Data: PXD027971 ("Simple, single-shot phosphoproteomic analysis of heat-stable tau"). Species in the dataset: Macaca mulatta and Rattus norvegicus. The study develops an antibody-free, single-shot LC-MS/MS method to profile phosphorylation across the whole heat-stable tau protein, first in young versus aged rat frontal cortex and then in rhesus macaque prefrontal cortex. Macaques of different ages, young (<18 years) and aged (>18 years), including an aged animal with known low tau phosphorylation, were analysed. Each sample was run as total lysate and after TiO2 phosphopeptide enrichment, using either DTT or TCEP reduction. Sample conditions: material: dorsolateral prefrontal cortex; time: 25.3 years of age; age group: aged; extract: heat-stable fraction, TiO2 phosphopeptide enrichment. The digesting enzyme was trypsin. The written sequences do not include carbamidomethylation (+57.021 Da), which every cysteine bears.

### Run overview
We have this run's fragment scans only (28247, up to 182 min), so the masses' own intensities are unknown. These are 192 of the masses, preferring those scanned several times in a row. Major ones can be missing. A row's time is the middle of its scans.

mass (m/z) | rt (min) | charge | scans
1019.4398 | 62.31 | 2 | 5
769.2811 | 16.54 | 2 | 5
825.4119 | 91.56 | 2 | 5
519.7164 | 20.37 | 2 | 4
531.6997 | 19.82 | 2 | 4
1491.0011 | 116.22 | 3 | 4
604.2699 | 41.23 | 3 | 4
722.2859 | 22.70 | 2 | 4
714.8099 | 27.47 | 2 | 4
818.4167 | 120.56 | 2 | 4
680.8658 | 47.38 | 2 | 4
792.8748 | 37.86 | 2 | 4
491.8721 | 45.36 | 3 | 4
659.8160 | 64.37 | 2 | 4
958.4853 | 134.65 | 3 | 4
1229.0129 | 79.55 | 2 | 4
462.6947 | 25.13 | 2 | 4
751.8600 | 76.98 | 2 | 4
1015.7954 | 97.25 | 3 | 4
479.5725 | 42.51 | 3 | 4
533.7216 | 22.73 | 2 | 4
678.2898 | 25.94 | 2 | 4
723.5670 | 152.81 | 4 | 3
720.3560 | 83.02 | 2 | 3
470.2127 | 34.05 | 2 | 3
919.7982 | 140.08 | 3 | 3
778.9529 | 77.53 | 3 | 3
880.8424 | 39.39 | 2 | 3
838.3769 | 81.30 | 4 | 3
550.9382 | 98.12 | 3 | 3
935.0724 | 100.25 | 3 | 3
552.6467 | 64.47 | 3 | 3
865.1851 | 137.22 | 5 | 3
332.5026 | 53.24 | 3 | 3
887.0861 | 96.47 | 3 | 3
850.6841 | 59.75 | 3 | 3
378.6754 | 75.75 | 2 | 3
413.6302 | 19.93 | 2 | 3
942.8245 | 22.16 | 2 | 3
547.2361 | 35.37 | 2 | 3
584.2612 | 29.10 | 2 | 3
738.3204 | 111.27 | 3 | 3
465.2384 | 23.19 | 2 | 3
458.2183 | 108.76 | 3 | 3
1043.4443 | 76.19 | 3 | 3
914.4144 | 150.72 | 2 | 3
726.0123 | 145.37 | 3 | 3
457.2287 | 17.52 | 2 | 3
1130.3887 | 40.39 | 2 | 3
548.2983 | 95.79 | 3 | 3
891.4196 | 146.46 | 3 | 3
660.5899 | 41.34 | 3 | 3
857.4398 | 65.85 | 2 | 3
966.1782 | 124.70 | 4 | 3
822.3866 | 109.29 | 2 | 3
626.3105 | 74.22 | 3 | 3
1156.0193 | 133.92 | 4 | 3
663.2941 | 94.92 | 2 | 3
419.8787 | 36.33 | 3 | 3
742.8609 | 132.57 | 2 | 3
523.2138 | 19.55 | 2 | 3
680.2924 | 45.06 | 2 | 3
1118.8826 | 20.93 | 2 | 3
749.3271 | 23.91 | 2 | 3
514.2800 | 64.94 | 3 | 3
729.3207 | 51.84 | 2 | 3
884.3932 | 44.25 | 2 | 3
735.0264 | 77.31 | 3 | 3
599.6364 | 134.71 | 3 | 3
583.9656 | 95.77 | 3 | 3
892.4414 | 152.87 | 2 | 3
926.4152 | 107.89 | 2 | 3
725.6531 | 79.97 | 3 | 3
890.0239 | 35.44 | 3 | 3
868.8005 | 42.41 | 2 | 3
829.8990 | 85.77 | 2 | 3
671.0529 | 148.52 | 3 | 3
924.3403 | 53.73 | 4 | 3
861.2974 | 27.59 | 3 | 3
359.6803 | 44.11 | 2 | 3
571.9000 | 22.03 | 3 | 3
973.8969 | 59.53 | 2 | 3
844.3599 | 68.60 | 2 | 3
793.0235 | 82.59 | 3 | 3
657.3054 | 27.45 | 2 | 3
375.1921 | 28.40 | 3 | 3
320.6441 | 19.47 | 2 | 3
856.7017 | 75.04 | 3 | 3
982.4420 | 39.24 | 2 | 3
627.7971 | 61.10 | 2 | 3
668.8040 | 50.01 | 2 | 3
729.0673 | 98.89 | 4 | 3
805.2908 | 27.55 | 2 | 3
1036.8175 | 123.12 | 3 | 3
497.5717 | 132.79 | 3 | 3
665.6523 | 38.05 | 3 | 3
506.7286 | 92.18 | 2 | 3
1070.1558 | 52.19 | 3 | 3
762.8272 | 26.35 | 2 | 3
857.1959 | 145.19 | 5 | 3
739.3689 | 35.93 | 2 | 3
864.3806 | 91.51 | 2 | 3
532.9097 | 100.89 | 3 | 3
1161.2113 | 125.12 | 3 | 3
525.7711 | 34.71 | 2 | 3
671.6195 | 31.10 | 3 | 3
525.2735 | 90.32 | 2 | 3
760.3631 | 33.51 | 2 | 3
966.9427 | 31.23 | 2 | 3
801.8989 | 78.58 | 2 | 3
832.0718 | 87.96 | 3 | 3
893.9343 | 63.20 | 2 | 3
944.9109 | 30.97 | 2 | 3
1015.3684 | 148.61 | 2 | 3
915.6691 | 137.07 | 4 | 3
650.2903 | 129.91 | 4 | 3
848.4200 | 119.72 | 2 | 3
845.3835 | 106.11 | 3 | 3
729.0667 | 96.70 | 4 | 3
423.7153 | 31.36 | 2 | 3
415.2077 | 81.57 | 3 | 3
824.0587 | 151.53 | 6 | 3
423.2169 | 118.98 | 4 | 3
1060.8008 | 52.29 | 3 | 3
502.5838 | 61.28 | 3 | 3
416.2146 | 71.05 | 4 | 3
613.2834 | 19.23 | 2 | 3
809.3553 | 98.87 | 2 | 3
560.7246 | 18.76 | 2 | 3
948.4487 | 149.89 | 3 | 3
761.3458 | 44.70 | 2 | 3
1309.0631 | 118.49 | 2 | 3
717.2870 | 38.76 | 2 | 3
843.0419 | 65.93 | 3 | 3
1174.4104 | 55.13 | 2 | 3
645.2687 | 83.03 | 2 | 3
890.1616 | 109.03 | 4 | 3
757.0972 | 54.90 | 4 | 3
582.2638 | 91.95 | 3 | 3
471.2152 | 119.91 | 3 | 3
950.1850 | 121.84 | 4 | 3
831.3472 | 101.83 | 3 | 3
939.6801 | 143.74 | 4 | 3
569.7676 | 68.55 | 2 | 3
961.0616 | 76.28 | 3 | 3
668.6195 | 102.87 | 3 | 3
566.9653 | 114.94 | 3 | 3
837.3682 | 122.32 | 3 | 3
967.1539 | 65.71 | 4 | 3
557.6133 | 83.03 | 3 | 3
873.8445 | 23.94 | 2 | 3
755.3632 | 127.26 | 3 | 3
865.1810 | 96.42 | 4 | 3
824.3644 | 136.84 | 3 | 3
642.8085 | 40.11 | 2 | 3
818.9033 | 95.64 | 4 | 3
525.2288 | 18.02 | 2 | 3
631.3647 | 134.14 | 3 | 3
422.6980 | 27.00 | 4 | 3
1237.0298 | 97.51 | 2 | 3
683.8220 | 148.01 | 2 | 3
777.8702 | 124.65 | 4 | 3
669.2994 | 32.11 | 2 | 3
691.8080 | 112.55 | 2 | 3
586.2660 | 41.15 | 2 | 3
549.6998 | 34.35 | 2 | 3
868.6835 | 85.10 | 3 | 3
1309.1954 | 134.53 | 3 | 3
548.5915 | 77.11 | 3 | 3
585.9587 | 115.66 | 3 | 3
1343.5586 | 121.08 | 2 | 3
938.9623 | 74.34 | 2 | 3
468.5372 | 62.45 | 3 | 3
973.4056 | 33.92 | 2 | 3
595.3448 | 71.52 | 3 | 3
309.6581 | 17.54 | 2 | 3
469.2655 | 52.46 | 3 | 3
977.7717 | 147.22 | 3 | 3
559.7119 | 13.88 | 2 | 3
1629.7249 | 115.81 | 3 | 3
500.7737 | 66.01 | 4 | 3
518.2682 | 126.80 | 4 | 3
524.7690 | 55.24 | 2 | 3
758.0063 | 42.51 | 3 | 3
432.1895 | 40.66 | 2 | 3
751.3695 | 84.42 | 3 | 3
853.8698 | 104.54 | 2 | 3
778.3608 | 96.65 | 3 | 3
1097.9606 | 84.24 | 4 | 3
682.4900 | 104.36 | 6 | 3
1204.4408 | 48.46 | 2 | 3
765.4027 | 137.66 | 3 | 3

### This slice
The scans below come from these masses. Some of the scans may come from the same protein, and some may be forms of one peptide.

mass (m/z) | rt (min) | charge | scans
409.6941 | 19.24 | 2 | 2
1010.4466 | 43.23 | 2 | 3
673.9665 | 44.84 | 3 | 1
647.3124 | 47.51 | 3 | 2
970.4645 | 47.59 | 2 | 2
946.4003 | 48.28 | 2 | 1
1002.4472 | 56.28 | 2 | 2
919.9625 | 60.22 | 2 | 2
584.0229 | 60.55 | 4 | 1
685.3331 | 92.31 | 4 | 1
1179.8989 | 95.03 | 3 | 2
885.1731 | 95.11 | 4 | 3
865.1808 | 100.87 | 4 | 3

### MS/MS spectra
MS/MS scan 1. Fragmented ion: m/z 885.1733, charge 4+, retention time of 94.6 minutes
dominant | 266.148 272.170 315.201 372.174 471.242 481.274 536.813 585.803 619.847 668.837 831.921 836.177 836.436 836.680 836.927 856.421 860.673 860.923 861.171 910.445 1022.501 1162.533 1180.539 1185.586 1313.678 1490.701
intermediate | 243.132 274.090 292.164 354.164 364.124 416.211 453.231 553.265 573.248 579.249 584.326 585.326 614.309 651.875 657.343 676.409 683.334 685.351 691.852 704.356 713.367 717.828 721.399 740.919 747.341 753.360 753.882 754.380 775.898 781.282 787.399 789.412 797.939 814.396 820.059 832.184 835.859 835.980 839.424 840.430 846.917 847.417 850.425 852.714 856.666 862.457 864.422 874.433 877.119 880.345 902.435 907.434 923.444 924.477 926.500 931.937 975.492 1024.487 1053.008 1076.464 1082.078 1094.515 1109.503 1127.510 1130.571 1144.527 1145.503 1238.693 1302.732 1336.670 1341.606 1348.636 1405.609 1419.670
Shortlist: {"EIEVLEHGDSAPAAAKEN(deam)AVAPS(ph)PVRAPAPS(ph)PAK": "fairly confident"}
Source protein: Paralemmin-1 (PALM, A0A1D5QN16)
Annotation: b2 = 243.132, int PAP = 266.148, y3 = 315.201, b3-H2O = 354.164, int S(ph)PV = 364.124, b3 = 372.174, b4-H2O = 453.231, b4 = 471.242, y5-H3PO4 = 481.274, y11-H3PO4++ = 536.813, y5 = 579.249, b5 = 584.326, y11++ = 585.803, y13-H3PO4++ = 668.837, y14-H3PO4++ = 704.356, b6 = 713.367, y13++ = 717.828, y7 = 747.341, y15-H3PO4++ = 753.882, y16-H3PO4++ = 789.412, y17-H3PO4++ = 846.917, y17-H3PO4++ iso1 = 847.417, b7 = 850.425, precursor-H3PO4++++ = 860.673, precursor-H3PO4++++ iso1 = 860.923, precursor-H3PO4++++ iso2 = 861.171, b17++ = 874.433, b26+++ = 907.434, b18++ = 931.937, y19-H3PO4++ = 975.492, y19++ = 1024.487, b10 = 1109.503, y23-H3PO4++ = 1130.571, b11-H2O = 1162.533, b11 = 1180.539, y13-H3PO4 = 1336.670, b13 = 1348.636, b14 = 1419.670, b15 = 1490.701

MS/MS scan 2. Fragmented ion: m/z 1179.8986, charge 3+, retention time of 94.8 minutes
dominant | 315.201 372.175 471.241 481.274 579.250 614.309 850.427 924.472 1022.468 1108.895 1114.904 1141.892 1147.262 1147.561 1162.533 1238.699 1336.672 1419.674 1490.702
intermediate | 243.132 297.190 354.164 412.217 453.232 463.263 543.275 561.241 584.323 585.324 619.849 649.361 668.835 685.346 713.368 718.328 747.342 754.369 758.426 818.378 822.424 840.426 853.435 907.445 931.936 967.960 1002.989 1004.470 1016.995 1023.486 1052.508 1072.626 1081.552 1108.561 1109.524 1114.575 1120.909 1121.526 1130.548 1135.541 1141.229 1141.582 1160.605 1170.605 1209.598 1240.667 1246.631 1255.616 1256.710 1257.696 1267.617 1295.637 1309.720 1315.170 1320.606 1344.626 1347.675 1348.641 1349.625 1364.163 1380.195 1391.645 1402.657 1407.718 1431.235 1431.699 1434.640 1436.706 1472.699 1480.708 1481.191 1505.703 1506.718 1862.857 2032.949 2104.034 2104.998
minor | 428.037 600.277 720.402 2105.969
The same neutral mass as scan 1, at another charge and at about the same time. Shared peaks include that scan's b10, b13, b14, b15, b18++, y3, y5 and y7.
Shortlist: {"EIEVLEHGDSAPAAAKEN(deam)AVAPS(ph)PVRAPAPS(ph)PAK": "fairly confident"}
Source protein: Paralemmin-1 (PALM, A0A1D5QN16)
Annotation: b2 = 243.132, y3-H2O = 297.190, y3 = 315.201, b3-H2O = 354.164, b3 = 372.175, b4-H2O = 453.232, b4 = 471.241, y5-H3PO4 = 481.274, y5-H2O = 561.241, y5 = 579.250, b5 = 584.323, y7-H3PO4 = 649.361, y13-H3PO4++ = 668.835, b6 = 713.368, y8-H3PO4 = 720.402, y7 = 747.342, y8 = 818.378, b7 = 850.427, b8 = 907.445, b18++ = 931.936, b9-H2O = 1004.470, b20++ = 1016.995, b9 = 1022.468, b21++ = 1052.508, y11-H3PO4 = 1072.626, b10 = 1109.524, b23-H3PO4++ = 1135.541, b11-H2O = 1162.533, y11 = 1170.605, y25-H3PO4++ = 1209.598, y27-H3PO4++ = 1295.637, y13-H3PO4 = 1336.672, y27++ = 1344.626, b13 = 1348.641, y28-H3PO4++ = 1364.163, y14-H3PO4 = 1407.718, b14 = 1419.674, b29-H3PO4++ = 1431.235, y13 = 1434.640, b15-H2O = 1472.699, b15 = 1490.702, y14 = 1505.703, y14 iso1 = 1506.718, b18 = 1862.857, b20 = 2032.949, b21 = 2104.034

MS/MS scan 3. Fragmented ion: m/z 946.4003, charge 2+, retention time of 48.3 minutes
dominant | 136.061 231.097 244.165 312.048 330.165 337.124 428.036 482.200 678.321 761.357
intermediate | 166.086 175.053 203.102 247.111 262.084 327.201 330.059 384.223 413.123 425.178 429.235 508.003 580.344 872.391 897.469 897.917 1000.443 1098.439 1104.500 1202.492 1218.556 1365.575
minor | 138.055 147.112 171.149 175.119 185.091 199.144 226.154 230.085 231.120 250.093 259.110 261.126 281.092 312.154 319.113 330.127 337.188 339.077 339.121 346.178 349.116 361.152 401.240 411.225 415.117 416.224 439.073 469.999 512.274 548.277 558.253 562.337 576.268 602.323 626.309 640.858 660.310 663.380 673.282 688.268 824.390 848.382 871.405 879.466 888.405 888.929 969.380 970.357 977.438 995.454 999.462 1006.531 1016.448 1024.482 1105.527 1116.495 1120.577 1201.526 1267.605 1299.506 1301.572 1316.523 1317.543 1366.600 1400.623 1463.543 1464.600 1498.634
Shortlist: {"TEVVM(ox)NSQQT(ph)PVGT(ph)PK": "confident"}
Source protein: Paralemmin-1 (PALM, A0A1D5QN16)
Annotation: y1 = 147.112, int VV-CO = 171.149, int VV = 199.144, a2 = 203.102, y2-H2O = 226.154, b2 = 231.097, y2 = 244.165, int VM(ox) = 247.111, int M(ox)N = 262.084, b3-H2O = 312.154, y3-H3PO4 = 327.201, b3 = 330.165, int VVM(ox) = 346.178, int M(ox)NS = 349.116, int VM(ox)N = 361.152, y4-H3PO4 = 384.223, a4 = 401.240, b4-H2O = 411.225, y3 = 425.178, b4 = 429.235, y4 = 482.200, a5 = 548.277, b5-H2O = 558.253, b5 = 576.268, y6-H3PO4 = 580.344, b6-CH4SO = 626.309, y6-H2O = 660.310, b6-NH3 = 673.282, y6 = 678.321, y7-H3PO4 = 761.357, y8-H2O = 969.380, y8-NH3 = 970.357, y10-H3PO4 = 1104.500, b10-H3PO4 = 1116.495, y10 = 1202.492, y11-H3PO4 = 1218.556, y11-NH3 = 1299.506, y11 = 1316.523, y12-H3PO4 = 1365.575, y13-CH4SO = 1498.634

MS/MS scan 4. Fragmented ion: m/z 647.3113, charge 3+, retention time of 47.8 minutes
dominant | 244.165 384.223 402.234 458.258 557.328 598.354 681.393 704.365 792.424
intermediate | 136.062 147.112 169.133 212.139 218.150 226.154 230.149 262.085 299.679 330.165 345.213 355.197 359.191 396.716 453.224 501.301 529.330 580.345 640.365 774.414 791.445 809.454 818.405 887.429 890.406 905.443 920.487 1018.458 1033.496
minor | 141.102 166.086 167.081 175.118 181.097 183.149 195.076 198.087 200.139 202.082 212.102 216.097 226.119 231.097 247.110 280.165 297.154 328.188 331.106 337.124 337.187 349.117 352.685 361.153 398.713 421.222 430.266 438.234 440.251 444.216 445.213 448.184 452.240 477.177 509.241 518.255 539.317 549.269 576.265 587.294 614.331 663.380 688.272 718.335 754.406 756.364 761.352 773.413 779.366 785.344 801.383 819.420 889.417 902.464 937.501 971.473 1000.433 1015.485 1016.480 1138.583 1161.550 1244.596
Shortlist: {"KTEVVM(ox)NSQQT(ph)PVGTPK": "confident"}
Source protein: Paralemmin-1 (PALM, A0A1D5QN16)
Annotation: y1 = 147.112, int SQ-H2O = 198.087, int NS = 202.082, b2-H2O = 212.139, int SQ = 216.097, y2-H2O = 226.154, b2 = 230.149, int TE = 231.097, y2 = 244.165, int VM(ox) = 247.110, int M(ox)N = 262.085, y6++ = 299.679, y3-NH3 = 328.188, int TEV = 330.165, int M(ox)NS-H2O = 331.106, y3 = 345.213, int M(ox)NS = 349.117, b6++ = 352.685, int PVGT = 355.197, b3 = 359.191, int VM(ox)N = 361.153, y4-H2O = 384.223, y4 = 402.234, a4 = 430.266, b4-H2O = 440.251, b8-H2O++ = 444.216, y8-H2O++ = 445.213, int VM(ox)NS = 448.184, b8++ = 453.224, b4 = 458.258, int M(ox)NSQ = 477.177, y5 = 501.301, y9-H2O++ = 509.241, a5 = 529.330, b5-H2O = 539.317, b5 = 557.328, y6-H2O = 580.345, y6 = 598.354, b6-CH4SO = 640.365, y7-H3PO4 = 681.393, b6 = 704.365, b7-CH4SO = 754.406, y7-H2O = 761.352, y7 = 779.366, b7-NH3 = 801.383, y8-H3PO4 = 809.454, b7 = 818.405, b8-H2O = 887.429, y8-H2O = 889.417, y8-NH3 = 890.406, b8 = 905.443, y9-H3PO4 = 937.501, b9-H2O = 1015.485, b9-NH3 = 1016.480, y9-NH3 = 1018.458, b9 = 1033.496, y11-H3PO4 = 1138.583, b10 = 1161.550, b11-H3PO4 = 1244.596

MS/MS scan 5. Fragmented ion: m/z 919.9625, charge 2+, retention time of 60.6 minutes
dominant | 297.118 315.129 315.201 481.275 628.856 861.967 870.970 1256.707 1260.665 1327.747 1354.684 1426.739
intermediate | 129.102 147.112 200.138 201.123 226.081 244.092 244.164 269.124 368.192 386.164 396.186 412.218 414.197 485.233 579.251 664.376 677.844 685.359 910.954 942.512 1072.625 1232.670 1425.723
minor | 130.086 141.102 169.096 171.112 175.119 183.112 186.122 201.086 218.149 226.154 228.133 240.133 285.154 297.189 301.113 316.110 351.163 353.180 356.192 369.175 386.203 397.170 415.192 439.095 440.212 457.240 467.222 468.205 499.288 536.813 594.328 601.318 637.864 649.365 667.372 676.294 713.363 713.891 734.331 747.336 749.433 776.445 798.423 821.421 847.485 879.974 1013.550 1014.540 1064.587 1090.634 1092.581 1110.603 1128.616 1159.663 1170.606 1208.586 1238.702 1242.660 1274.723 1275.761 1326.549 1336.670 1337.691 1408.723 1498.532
Compared with scan 1, this peptide measures about 1698.75 Da lighter. The peaks in common include that scan's y3, y5 and y7.
Shortlist: {"ENAVAPSPVRAPAPS(ph)PAK": "confident"}
Source protein: Paralemmin-1 (PALM, A0A1D5QN16)
Annotation: y1-H2O = 129.102, y1-NH3 = 130.086, int AP-CO = 141.102, y1 = 147.112, int AP = 169.096, int AV = 171.112, y2-H2O = 200.138, y2-NH3 = 201.123, y2 = 218.149, b2-H2O = 226.081, int APA = 240.133, b2 = 244.092, int NAV = 285.154, b3-H2O = 297.118, y3-H2O = 297.189, b3 = 315.129, y3 = 315.201, int APSP = 353.180, int NAVA = 356.192, a4 = 386.203, b4-H2O = 396.186, b4-NH3 = 397.170, b4 = 414.197, a5 = 457.240, b5-H2O = 467.222, b5-NH3 = 468.205, y5-H3PO4 = 481.275, b5 = 485.233, y11-H3PO4++ = 536.813, y5 = 579.251, y13-H3PO4++ = 628.856, y7-H3PO4 = 649.365, y14-H3PO4++ = 664.376, y13++ = 677.844, y14++ = 713.363, y7 = 747.336, y16-H3PO4++ = 749.433, y16++ = 798.423, precursor-H3PO4++ = 870.970, precursor-H2O++ = 910.954, a11 = 1064.587, y11-H3PO4 = 1072.625, b11 = 1092.581, y12-H3PO4 = 1159.663, y11 = 1170.606, a13 = 1232.670, b13-H2O = 1242.660, y13-H3PO4 = 1256.707, b13 = 1260.665, y14-H3PO4 = 1327.747, y13-H2O = 1336.670, y13 = 1354.684, y14 = 1425.723, b15-H3PO4 = 1426.739

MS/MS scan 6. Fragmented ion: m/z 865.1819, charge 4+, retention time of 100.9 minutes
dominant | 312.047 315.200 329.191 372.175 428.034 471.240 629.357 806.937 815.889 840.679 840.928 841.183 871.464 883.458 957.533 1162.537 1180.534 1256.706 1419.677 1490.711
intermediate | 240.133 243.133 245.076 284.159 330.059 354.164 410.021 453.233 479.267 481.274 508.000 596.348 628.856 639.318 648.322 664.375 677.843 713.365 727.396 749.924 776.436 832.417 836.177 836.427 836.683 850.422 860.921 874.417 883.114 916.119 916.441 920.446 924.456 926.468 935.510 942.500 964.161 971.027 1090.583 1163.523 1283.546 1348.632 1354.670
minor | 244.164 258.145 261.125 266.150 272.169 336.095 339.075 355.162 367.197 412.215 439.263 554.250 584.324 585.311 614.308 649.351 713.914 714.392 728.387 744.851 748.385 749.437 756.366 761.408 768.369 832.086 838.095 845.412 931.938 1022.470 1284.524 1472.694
Compared with scan 1, the neutral mass is about 79.97 Da lighter. Recurring here: scan 1's b7, b11, b13, b14, b15, b17++, b18++ and y3. Moved by the same mass, divided by the ion's charge: that scan's y13++ to 677.843.
Shortlist: {"EIEVLEHGDSAPAAAKEN(deam)AVAPS(ph)PVRAPAPSPAK": "fairly confident"}
Source protein: Paralemmin-1 (PALM, A0A1D5QN16)
Annotation: int APA = 240.133, b2 = 243.133, int EN(deam) = 245.076, int KE = 258.145, int PAP = 266.150, y3 = 315.200, int APS(ph) = 336.095, b3-H2O = 354.164, b3 = 372.175, int PAAAK = 439.263, b4-H2O = 453.233, b4 = 471.240, y5-H2O = 481.274, b5 = 584.324, y13-H3PO4++ = 628.856, y13-H3PO4++ iso1 = 629.357, y14-H3PO4++ = 664.375, y13++ = 677.843, b6 = 713.365, y15-H3PO4++ = 713.914, y17-H3PO4++ = 806.937, b7-H2O = 832.417, precursor-H3PO4++++ = 840.679, precursor-H3PO4++++ iso1 = 840.928, precursor-H3PO4++++ iso2 = 841.183, b7 = 850.422, precursor-NH3++++ = 860.921, y18-H3PO4++ = 871.464, b17++ = 874.417, y18++ = 920.446, b18++ = 931.938, y19-H3PO4++ = 935.510, y20-H3PO4++ = 971.027, b9 = 1022.470, y23-H3PO4++ = 1090.583, b11-H2O = 1162.537, b11 = 1180.534, y13-H3PO4 = 1256.706, b13 = 1348.632, y13 = 1354.670, b14 = 1419.677, b15-H2O = 1472.694, b15 = 1490.711

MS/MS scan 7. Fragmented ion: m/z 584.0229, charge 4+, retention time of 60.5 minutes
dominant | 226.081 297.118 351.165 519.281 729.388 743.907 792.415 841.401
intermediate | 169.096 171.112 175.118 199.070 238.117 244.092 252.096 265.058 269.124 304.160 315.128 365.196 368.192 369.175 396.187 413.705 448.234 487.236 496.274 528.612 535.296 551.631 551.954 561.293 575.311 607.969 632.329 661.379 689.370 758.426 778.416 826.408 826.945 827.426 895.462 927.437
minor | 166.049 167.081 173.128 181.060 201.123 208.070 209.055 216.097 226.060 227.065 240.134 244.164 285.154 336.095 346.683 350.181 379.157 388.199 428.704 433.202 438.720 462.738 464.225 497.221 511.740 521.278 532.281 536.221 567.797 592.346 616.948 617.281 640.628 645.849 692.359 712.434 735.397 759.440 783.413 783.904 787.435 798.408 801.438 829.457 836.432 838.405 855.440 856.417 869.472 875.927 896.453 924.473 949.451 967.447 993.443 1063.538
Shortlist: {"ENAVAPS(ph)PVRAPAPS(ph)PAKEER": "confident"}
Source protein: Paralemmin-1 (PALM, A0A1D5QN16)
Annotation: y1 = 175.118, a2 = 216.097, b2-H2O = 226.081, b2-NH3 = 227.065, int APA = 240.134, b2 = 244.092, int NAV = 285.154, b3-H2O = 297.118, y2 = 304.160, b3 = 315.128, int APS(ph) = 336.095, y6++ = 365.196, b4-H2O = 396.187, y3 = 433.202, y8-H3PO4++ = 448.234, y8++ = 497.221, y10-H3PO4++ = 532.281, y4 = 561.293, y11-H3PO4++ = 567.797, y16+++ = 616.948, int PS(ph)PVR = 617.281, y5 = 632.329, y17+++ = 640.628, y12-H3PO4++ = 645.849, y6 = 729.388, y14-H3PO4++ = 743.907, y7-H3PO4 = 798.408, y16-H3PO4++ = 875.927, y8-H3PO4 = 895.462, y8 = 993.443, y10-H3PO4 = 1063.538

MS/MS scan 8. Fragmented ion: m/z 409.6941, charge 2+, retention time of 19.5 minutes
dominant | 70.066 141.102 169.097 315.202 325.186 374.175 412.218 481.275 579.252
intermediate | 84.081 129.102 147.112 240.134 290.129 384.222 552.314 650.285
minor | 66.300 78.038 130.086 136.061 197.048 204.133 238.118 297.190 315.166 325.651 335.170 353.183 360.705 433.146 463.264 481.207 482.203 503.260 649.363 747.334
Compared with scan 5, the neutral mass is about 1020.54 Da lighter. Shared peaks include scan 5's y1, y3 and y5. Shifted by that mass: that scan's b13 to 240.134 (b3 here).
Shortlist: {"APAPS(ph)PAK": "confident"}
Source protein: Paralemmin-1 (PALM, A0A1D5QN16)
Annotation: imm. P = 70.066, imm. K-NH3 = 84.081, y1-H2O = 129.102, y1-NH3 = 130.086, a2 = 141.102, y1 = 147.112, b2 = 169.097, b3 = 240.134, y5++ = 290.129, y3-H2O = 297.190, y3 = 315.202, y7-H3PO4++ = 325.186, y6++ = 325.651, precursor-H3PO4++ = 360.705, y7++ = 374.175, y4-H3PO4 = 384.222, int PAPS(ph) = 433.146, y5-H3PO4 = 481.275, y4 = 482.203, b6-H3PO4 = 503.260, y6-H3PO4 = 552.314, y5 = 579.252, y7-H3PO4 = 649.363, y6 = 650.285

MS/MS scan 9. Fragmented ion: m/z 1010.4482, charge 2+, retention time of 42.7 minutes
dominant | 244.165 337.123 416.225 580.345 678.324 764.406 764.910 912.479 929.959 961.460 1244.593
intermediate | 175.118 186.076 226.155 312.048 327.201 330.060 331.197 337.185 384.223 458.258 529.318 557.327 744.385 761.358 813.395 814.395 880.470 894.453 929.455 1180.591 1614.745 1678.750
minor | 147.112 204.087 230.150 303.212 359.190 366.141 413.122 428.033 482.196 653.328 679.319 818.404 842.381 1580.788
Compared with scan 4, the neutral mass is about 79.97 Da heavier. Shared peaks include scan 4's b2, b3, b4, b5, b7, y1 and y2. Shifted by that mass: scan 4's y4 to 482.196, y6 to 678.324.
Shortlist: {"KTEVVM(ox)NSQQT(ph)PVGT(ph)PK": "fairly confident", "KTEVVM(ox)NS(ph)QQTPVGT(ph)PK": "doubtful"}
Positional isomers that this scan does not fully resolve.
Source protein: Paralemmin-1 (PALM, A0A1D5QN16)
Annotation under the best match: y1 = 147.112, y2-H2O = 226.155, b2 = 230.150, y2 = 244.165, y3-H3PO4 = 327.201, a3 = 331.197, b3 = 359.190, y4-H3PO4 = 384.223, b4 = 458.258, y4 = 482.196, b5 = 557.327, y6-H3PO4 = 580.345, y6 = 678.324, y7-H3PO4 = 761.358, b7 = 818.404, precursor-H3PO4++ = 961.460, b11-H3PO4 = 1244.593, b15-H3PO4 = 1678.750

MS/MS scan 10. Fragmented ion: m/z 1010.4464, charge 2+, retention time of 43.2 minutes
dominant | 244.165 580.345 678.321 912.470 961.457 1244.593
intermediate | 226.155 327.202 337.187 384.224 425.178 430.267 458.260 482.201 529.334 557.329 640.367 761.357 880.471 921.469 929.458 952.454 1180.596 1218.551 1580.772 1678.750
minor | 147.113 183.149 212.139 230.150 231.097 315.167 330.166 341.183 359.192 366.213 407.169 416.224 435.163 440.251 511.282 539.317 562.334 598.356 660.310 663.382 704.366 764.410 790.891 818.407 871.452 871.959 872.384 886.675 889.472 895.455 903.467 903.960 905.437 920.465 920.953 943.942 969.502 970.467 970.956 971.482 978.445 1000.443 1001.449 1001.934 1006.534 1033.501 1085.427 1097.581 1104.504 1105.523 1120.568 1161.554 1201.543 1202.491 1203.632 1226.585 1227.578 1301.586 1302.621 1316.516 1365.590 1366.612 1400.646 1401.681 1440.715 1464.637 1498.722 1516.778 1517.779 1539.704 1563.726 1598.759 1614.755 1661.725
The same precursor as scan 9. Recurring here: scan 9's b3, b4, b5, b7, y1, y2, y4 and y6.
Shortlist: {"KTEVVM(ox)NSQQT(ph)PVGT(ph)PK": "confident"}
Source protein: Paralemmin-1 (PALM, A0A1D5QN16)
Annotation: y1 = 147.113, b2-H2O = 212.139, y2-H2O = 226.155, b2 = 230.150, int TE = 231.097, y2 = 244.165, y3-H3PO4 = 327.202, int TEV = 330.166, b3-H2O = 341.183, b3 = 359.192, y4-H3PO4 = 384.224, y3-H2O = 407.169, y3 = 425.178, a4 = 430.267, int T(ph)PVG = 435.163, b4-H2O = 440.251, b4 = 458.260, y4 = 482.201, a5 = 529.334, b5-H2O = 539.317, b5 = 557.329, y6-H3PO4 = 580.345, b6-CH4SO = 640.367, y6-H2O = 660.310, y6 = 678.321, b6 = 704.366, y7-H3PO4 = 761.357, b7 = 818.407, b8 = 905.437, precursor-H3PO4++ = 961.457, b9-CH4SO = 969.502, precursor-CH4SO++ = 978.445, precursor-H2O++ = 1001.449, precursor-NH3++ = 1001.934, b9 = 1033.501, y10-H3PO4 = 1104.504, b10 = 1161.554, y10 = 1202.491, y11-H3PO4 = 1218.551, b11-H3PO4 = 1244.593, y11 = 1316.516, y12-H3PO4 = 1365.590, b13-H3PO4 = 1440.715, y14-H3PO4 = 1563.726, b15-H3PO4 = 1678.750

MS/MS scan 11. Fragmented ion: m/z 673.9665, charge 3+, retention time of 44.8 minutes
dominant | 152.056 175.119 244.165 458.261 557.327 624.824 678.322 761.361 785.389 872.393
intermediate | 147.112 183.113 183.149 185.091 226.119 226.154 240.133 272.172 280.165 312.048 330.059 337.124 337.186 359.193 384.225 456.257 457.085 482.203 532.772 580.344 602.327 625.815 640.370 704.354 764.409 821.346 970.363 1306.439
The same neutral mass as scan 10, at another charge, but 2 min later. Shared peaks include that scan's b3, b4, b5, b6, y1, y2, y4 and y6.
Shortlist: {"KTEVVM(ox)NSQQT(ph)PVGT(ph)PK": "confident"}
Source protein: Paralemmin-1 (PALM, A0A1D5QN16)
Annotation: y1 = 147.112, y2-H2O = 226.154, y2 = 244.165, b3 = 359.193, y4-H3PO4 = 384.225, b4 = 458.261, y4 = 482.203, b5 = 557.327, y6-H3PO4 = 580.344, y6 = 678.322, b6 = 704.354, y7-H3PO4 = 761.361, y8-NH3 = 970.363

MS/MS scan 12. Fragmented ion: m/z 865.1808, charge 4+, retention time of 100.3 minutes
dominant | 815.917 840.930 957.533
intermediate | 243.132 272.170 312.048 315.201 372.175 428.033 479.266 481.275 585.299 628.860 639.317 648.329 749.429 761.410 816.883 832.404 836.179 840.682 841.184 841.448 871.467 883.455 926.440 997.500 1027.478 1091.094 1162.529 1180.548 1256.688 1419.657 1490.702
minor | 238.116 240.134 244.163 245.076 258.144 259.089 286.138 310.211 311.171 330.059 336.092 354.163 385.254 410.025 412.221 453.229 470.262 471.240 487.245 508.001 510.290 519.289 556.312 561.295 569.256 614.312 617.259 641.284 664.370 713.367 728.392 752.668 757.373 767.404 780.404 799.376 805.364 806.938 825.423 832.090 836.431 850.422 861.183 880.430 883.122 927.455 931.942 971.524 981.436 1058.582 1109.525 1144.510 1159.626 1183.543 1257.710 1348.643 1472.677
The same precursor as scan 6. Shared peaks include scan 6's b6, b7, b11, b13, b14, b15, b18++ and y3.
Shortlist: {"EIEVLEHGDSAPAAAKEN(deam)AVAPS(ph)PVRAPAPSPAK": "leaning", "EIEVLEHGDSAPAAAKENAVAPSPVRAPAPS(ph)PAK via the M+1 peak": "doubtful"}
Source protein: Paralemmin-1 (PALM, A0A1D5QN16)
Annotation under the best match: int APA = 240.134, b2 = 243.132, int N(deam)AV = 286.138, int APAA = 311.171, y3 = 315.201, int APS(ph) = 336.092, b3-H2O = 354.163, b3 = 372.175, b4-H2O = 453.229, b4 = 471.240, y5-H2O = 481.275, y13-H3PO4++ = 628.860, y14-H3PO4++ = 664.370, b6 = 713.367, y16-H3PO4++ = 749.429, y17-H3PO4++ = 806.938, b7-H2O = 832.404, precursor-H3PO4++++ = 840.682, precursor-H3PO4++++ iso1 = 840.930, precursor-H3PO4++++ iso2 = 841.184, b7 = 850.422, y18-H3PO4++ = 871.467, b18++ = 931.942, b10 = 1109.525, b11-H2O = 1162.529, b11 = 1180.548, y13-H3PO4 = 1256.688, b13 = 1348.643, b14 = 1419.657, b15-H2O = 1472.677, b15 = 1490.702

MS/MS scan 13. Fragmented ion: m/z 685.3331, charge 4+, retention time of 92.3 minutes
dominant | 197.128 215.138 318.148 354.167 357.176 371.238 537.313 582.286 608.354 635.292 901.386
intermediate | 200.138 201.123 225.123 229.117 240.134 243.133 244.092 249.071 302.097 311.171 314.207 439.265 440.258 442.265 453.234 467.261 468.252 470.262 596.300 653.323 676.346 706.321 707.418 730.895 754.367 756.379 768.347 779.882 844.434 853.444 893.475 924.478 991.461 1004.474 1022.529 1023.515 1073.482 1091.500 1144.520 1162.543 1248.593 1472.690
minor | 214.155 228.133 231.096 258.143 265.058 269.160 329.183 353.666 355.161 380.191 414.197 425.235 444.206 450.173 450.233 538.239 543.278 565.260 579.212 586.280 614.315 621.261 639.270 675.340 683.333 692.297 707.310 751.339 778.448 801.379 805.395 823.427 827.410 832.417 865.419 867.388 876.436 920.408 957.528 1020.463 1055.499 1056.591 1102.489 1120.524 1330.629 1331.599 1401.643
Compared with scan 2, the neutral mass is about 799.37 Da lighter. Shared peaks include that scan's b2. Shifted by that mass: scan 2's y11 to 371.238 (y3 here), y14 to 706.321 (y6 here).
Shortlist: {"EIEVLEHGDSAPAAAKEN(deam)AVAPS(ph)PVR": "fairly confident"}
Source protein: Paralemmin-1 (PALM, A0A1D5QN16)
Annotation: int PV = 197.128, int AK = 200.138, int EV-CO = 201.123, a2 = 215.138, b2-H2O = 225.123, int EV = 229.117, int APA = 240.134, b2 = 243.133, int KE = 258.143, int PS(ph) = 265.058, y5-H3PO4++ = 269.160, int APAA = 311.171, y5++ = 318.148, int AKE = 329.183, y6++ = 353.666, b3-H2O = 354.167, int N(deam)AVA = 357.176, y3 = 371.238, int LEH = 380.191, int PAAAK = 439.265, y4-H3PO4 = 440.258, int AKEN(deam) = 444.206, b4-H2O = 453.234, y5-H3PO4 = 537.313, y4 = 538.239, y6-H3PO4 = 608.354, y5 = 635.292, y6 = 706.321, y7-H3PO4 = 707.418, y15-H3PO4++ = 730.895, y8-H3PO4 = 778.448, y15++ = 779.882, y7 = 805.395, b7-H2O = 832.417, b17-H2O++ = 865.419, y8 = 876.436, y9-H3PO4 = 893.475, y9 = 991.461, b9-H2O = 1004.474, y10-H3PO4 = 1022.529, b10-H2O = 1091.500, y10-H2O = 1102.489, b11-H2O = 1162.543, y11 = 1248.593, b13-H2O = 1330.629, b14-H2O = 1401.643, b15-H2O = 1472.690

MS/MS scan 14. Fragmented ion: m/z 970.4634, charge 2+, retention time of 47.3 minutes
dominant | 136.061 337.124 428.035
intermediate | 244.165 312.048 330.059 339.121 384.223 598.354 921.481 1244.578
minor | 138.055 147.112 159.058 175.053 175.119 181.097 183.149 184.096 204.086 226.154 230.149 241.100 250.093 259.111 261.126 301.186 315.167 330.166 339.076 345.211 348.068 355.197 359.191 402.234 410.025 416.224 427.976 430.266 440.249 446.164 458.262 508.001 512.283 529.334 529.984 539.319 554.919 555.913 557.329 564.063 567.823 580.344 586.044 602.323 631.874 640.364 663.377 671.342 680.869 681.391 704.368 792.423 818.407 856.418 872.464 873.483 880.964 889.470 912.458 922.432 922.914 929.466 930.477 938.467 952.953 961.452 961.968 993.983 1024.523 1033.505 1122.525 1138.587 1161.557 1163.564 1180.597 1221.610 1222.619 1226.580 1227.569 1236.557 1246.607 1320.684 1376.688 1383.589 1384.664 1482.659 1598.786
The same neutral mass as scan 4, at another charge and at about the same time. Shared peaks include that scan's b7, b9, b10, y1, y2, y3, y4 and y6.
Shortlist: {"KTEVVM(ox)NSQQT(ph)PVGTPK": "confident"}
Source protein: Paralemmin-1 (PALM, A0A1D5QN16)
Annotation: y1 = 147.112, y2-H2O = 226.154, b2 = 230.149, y2 = 244.165, int TEV = 330.166, y3 = 345.211, int PVGT = 355.197, b3 = 359.191, y4-H2O = 384.223, y4 = 402.234, a4 = 430.266, b4-H2O = 440.249, b4 = 458.262, a5 = 529.334, b5-H2O = 539.319, b5 = 557.329, y6-H2O = 580.344, y6 = 598.354, b6-CH4SO = 640.364, y7-H3PO4 = 681.391, b6 = 704.368, b7 = 818.407, precursor-H3PO4++ = 921.481, precursor-CH4SO++ = 938.467, precursor-H2O++ = 961.452, b9 = 1033.505, y10 = 1122.525, y11-H3PO4 = 1138.587, b10 = 1161.557, y11 = 1236.557, b11-H3PO4 = 1244.578, y12 = 1383.589, y13 = 1482.659, b15-H3PO4 = 1598.786

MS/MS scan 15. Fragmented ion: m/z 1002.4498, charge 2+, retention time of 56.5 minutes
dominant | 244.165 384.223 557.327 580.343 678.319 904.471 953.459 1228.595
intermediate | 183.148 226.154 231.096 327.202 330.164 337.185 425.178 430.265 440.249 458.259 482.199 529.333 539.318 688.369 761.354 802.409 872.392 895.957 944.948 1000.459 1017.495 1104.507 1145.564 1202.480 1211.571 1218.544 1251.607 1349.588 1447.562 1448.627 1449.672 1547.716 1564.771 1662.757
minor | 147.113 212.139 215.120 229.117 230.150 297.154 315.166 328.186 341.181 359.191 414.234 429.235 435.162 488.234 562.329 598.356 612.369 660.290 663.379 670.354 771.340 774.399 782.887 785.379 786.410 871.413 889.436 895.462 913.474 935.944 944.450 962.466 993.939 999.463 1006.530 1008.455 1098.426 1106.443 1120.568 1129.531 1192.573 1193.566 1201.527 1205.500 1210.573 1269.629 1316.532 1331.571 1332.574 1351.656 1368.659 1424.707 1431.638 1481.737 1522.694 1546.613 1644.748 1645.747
Relative to scan 11, this peptide measures about 15.99 Da lighter. Shared peaks include scan 11's b3, b4, b5, y1, y2, y4 and y6. Moved by the same mass: scan 11's b6 to 688.369.
Shortlist: {"KTEVVMNSQQT(ph)PVGT(ph)PK": "confident"}
Source protein: Paralemmin-1 (PALM, A0A1D5QN16)
Annotation: y1 = 147.113, b2-H2O = 212.139, y2-H2O = 226.154, int EV = 229.117, b2 = 230.150, int TE = 231.096, y2 = 244.165, y3-H3PO4 = 327.202, int EVV = 328.186, int TEV = 330.164, b3-H2O = 341.181, b3 = 359.191, y4-H3PO4 = 384.223, y3 = 425.178, int TEVV = 429.235, a4 = 430.265, int T(ph)PVG = 435.162, b4-H2O = 440.249, b4 = 458.259, y4 = 482.199, a5 = 529.333, b5-H2O = 539.318, b5 = 557.327, y6-H3PO4 = 580.343, b6-H2O = 670.354, y6 = 678.319, b6 = 688.369, y7-H3PO4 = 761.354, b7-NH3 = 785.379, b7 = 802.409, b8 = 889.436, precursor-H3PO4++ = 953.459, precursor-NH3++ = 993.939, b9 = 1017.495, y9-NH3 = 1098.426, y10-H3PO4 = 1104.507, b10 = 1145.564, y10 = 1202.480, y11-H3PO4 = 1218.544, b11-H3PO4 = 1228.595, y11 = 1316.532, y12-H3PO4 = 1349.588, b13-H3PO4 = 1424.707, y12 = 1447.562, b14-H3PO4 = 1481.737, b13 = 1522.694, y14-H3PO4 = 1547.716, b15-H3PO4 = 1662.757

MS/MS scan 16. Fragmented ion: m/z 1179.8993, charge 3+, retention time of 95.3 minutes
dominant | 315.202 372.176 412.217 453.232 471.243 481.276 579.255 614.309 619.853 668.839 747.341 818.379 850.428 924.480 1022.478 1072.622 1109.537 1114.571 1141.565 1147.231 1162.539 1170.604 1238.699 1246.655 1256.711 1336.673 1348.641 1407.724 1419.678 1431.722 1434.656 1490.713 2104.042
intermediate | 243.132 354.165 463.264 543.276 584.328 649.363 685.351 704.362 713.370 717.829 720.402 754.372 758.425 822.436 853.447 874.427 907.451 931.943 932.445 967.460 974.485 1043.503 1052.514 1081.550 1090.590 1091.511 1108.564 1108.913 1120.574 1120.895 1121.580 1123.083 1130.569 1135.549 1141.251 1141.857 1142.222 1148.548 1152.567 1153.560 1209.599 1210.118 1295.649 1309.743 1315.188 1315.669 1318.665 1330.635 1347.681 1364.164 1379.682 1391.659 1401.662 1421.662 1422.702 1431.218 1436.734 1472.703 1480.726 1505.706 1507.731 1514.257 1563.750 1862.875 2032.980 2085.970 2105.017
The same precursor as scan 2. Shared peaks include that scan's b21++, y3, y5, y7, y8, y11, y13 and y14.
Shortlist: {"EIEVLEHGDSAPAAAKEN(deam)AVAPS(ph)PVRAPAPS(ph)PAK": "fairly confident"}
Source protein: Paralemmin-1 (PALM, A0A1D5QN16)
Annotation: b2 = 243.132, y3 = 315.202, b3-H2O = 354.165, b3 = 372.176, b4-H2O = 453.232, b4 = 471.243, y5-H3PO4 = 481.276, y5 = 579.255, b5 = 584.328, y7-H3PO4 = 649.363, y13-H3PO4++ = 668.839, y14-H3PO4++ = 704.362, b6 = 713.370, y13++ = 717.829, y8-H3PO4 = 720.402, y7 = 747.341, y8 = 818.379, a7 = 822.436, b7 = 850.428, b17++ = 874.427, b8 = 907.451, b18++ = 931.943, b18++ iso1 = 932.445, b19++ = 967.460, y9 = 974.485, b9 = 1022.478, b21-H2O++ = 1043.503, b21++ = 1052.514, y11-H3PO4 = 1072.622, b10-H2O = 1091.511, y23-H3PO4++ = 1130.569, b23-H3PO4++ = 1135.549, precursor-H3PO4+++ = 1147.231, b11-H2O = 1162.539, y11 = 1170.604, y25-H3PO4++ = 1209.599, y27-H3PO4++ = 1295.649, b13-H2O = 1330.635, y13-H3PO4 = 1336.673, b13 = 1348.641, y28-H3PO4++ = 1364.164, b14-H2O = 1401.662, y14-H3PO4 = 1407.724, b14 = 1419.678, b29-H3PO4++ = 1431.218, b29-H3PO4++ iso1 = 1431.722, y13 = 1434.656, b15-H2O = 1472.703, b15 = 1490.713, y14 = 1505.706, b18 = 1862.875, b20 = 2032.980

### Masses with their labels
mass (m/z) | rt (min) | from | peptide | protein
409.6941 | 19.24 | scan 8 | APAPS(ph)PAK | PALM
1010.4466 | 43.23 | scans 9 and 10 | KTEVVM(ox)NSQQT(ph)PVGT(ph)PK | PALM
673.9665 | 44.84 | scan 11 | KTEVVM(ox)NSQQT(ph)PVGT(ph)PK | PALM
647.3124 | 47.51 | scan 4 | KTEVVM(ox)NSQQT(ph)PVGTPK | PALM
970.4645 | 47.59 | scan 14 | KTEVVM(ox)NSQQT(ph)PVGTPK | PALM
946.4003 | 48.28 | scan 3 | TEVVM(ox)NSQQT(ph)PVGT(ph)PK | PALM
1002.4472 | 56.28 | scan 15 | KTEVVMNSQQT(ph)PVGT(ph)PK | PALM
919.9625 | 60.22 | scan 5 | ENAVAPSPVRAPAPS(ph)PAK | PALM
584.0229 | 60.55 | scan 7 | ENAVAPS(ph)PVRAPAPS(ph)PAKEER | PALM
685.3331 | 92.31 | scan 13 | EIEVLEHGDSAPAAAKEN(deam)AVAPS(ph)PVR | PALM
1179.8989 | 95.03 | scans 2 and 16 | EIEVLEHGDSAPAAAKEN(deam)AVAPS(ph)PVRAPAPS(ph)PAK | PALM
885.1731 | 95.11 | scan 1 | EIEVLEHGDSAPAAAKEN(deam)AVAPS(ph)PVRAPAPS(ph)PAK | PALM
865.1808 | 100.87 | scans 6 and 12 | EIEVLEHGDSAPAAAKEN(deam)AVAPS(ph)PVRAPAPSPAK | PALM

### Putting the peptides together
- Scans 1, 2, 3, 4, 5, 6, 7, 8, 9, 10, 11, 12, 13, 14, 15 and 16: 7 peptides of Paralemmin-1 (PALM, A0A1D5QN16). These scans cover residues 94-147 of its 387 residues.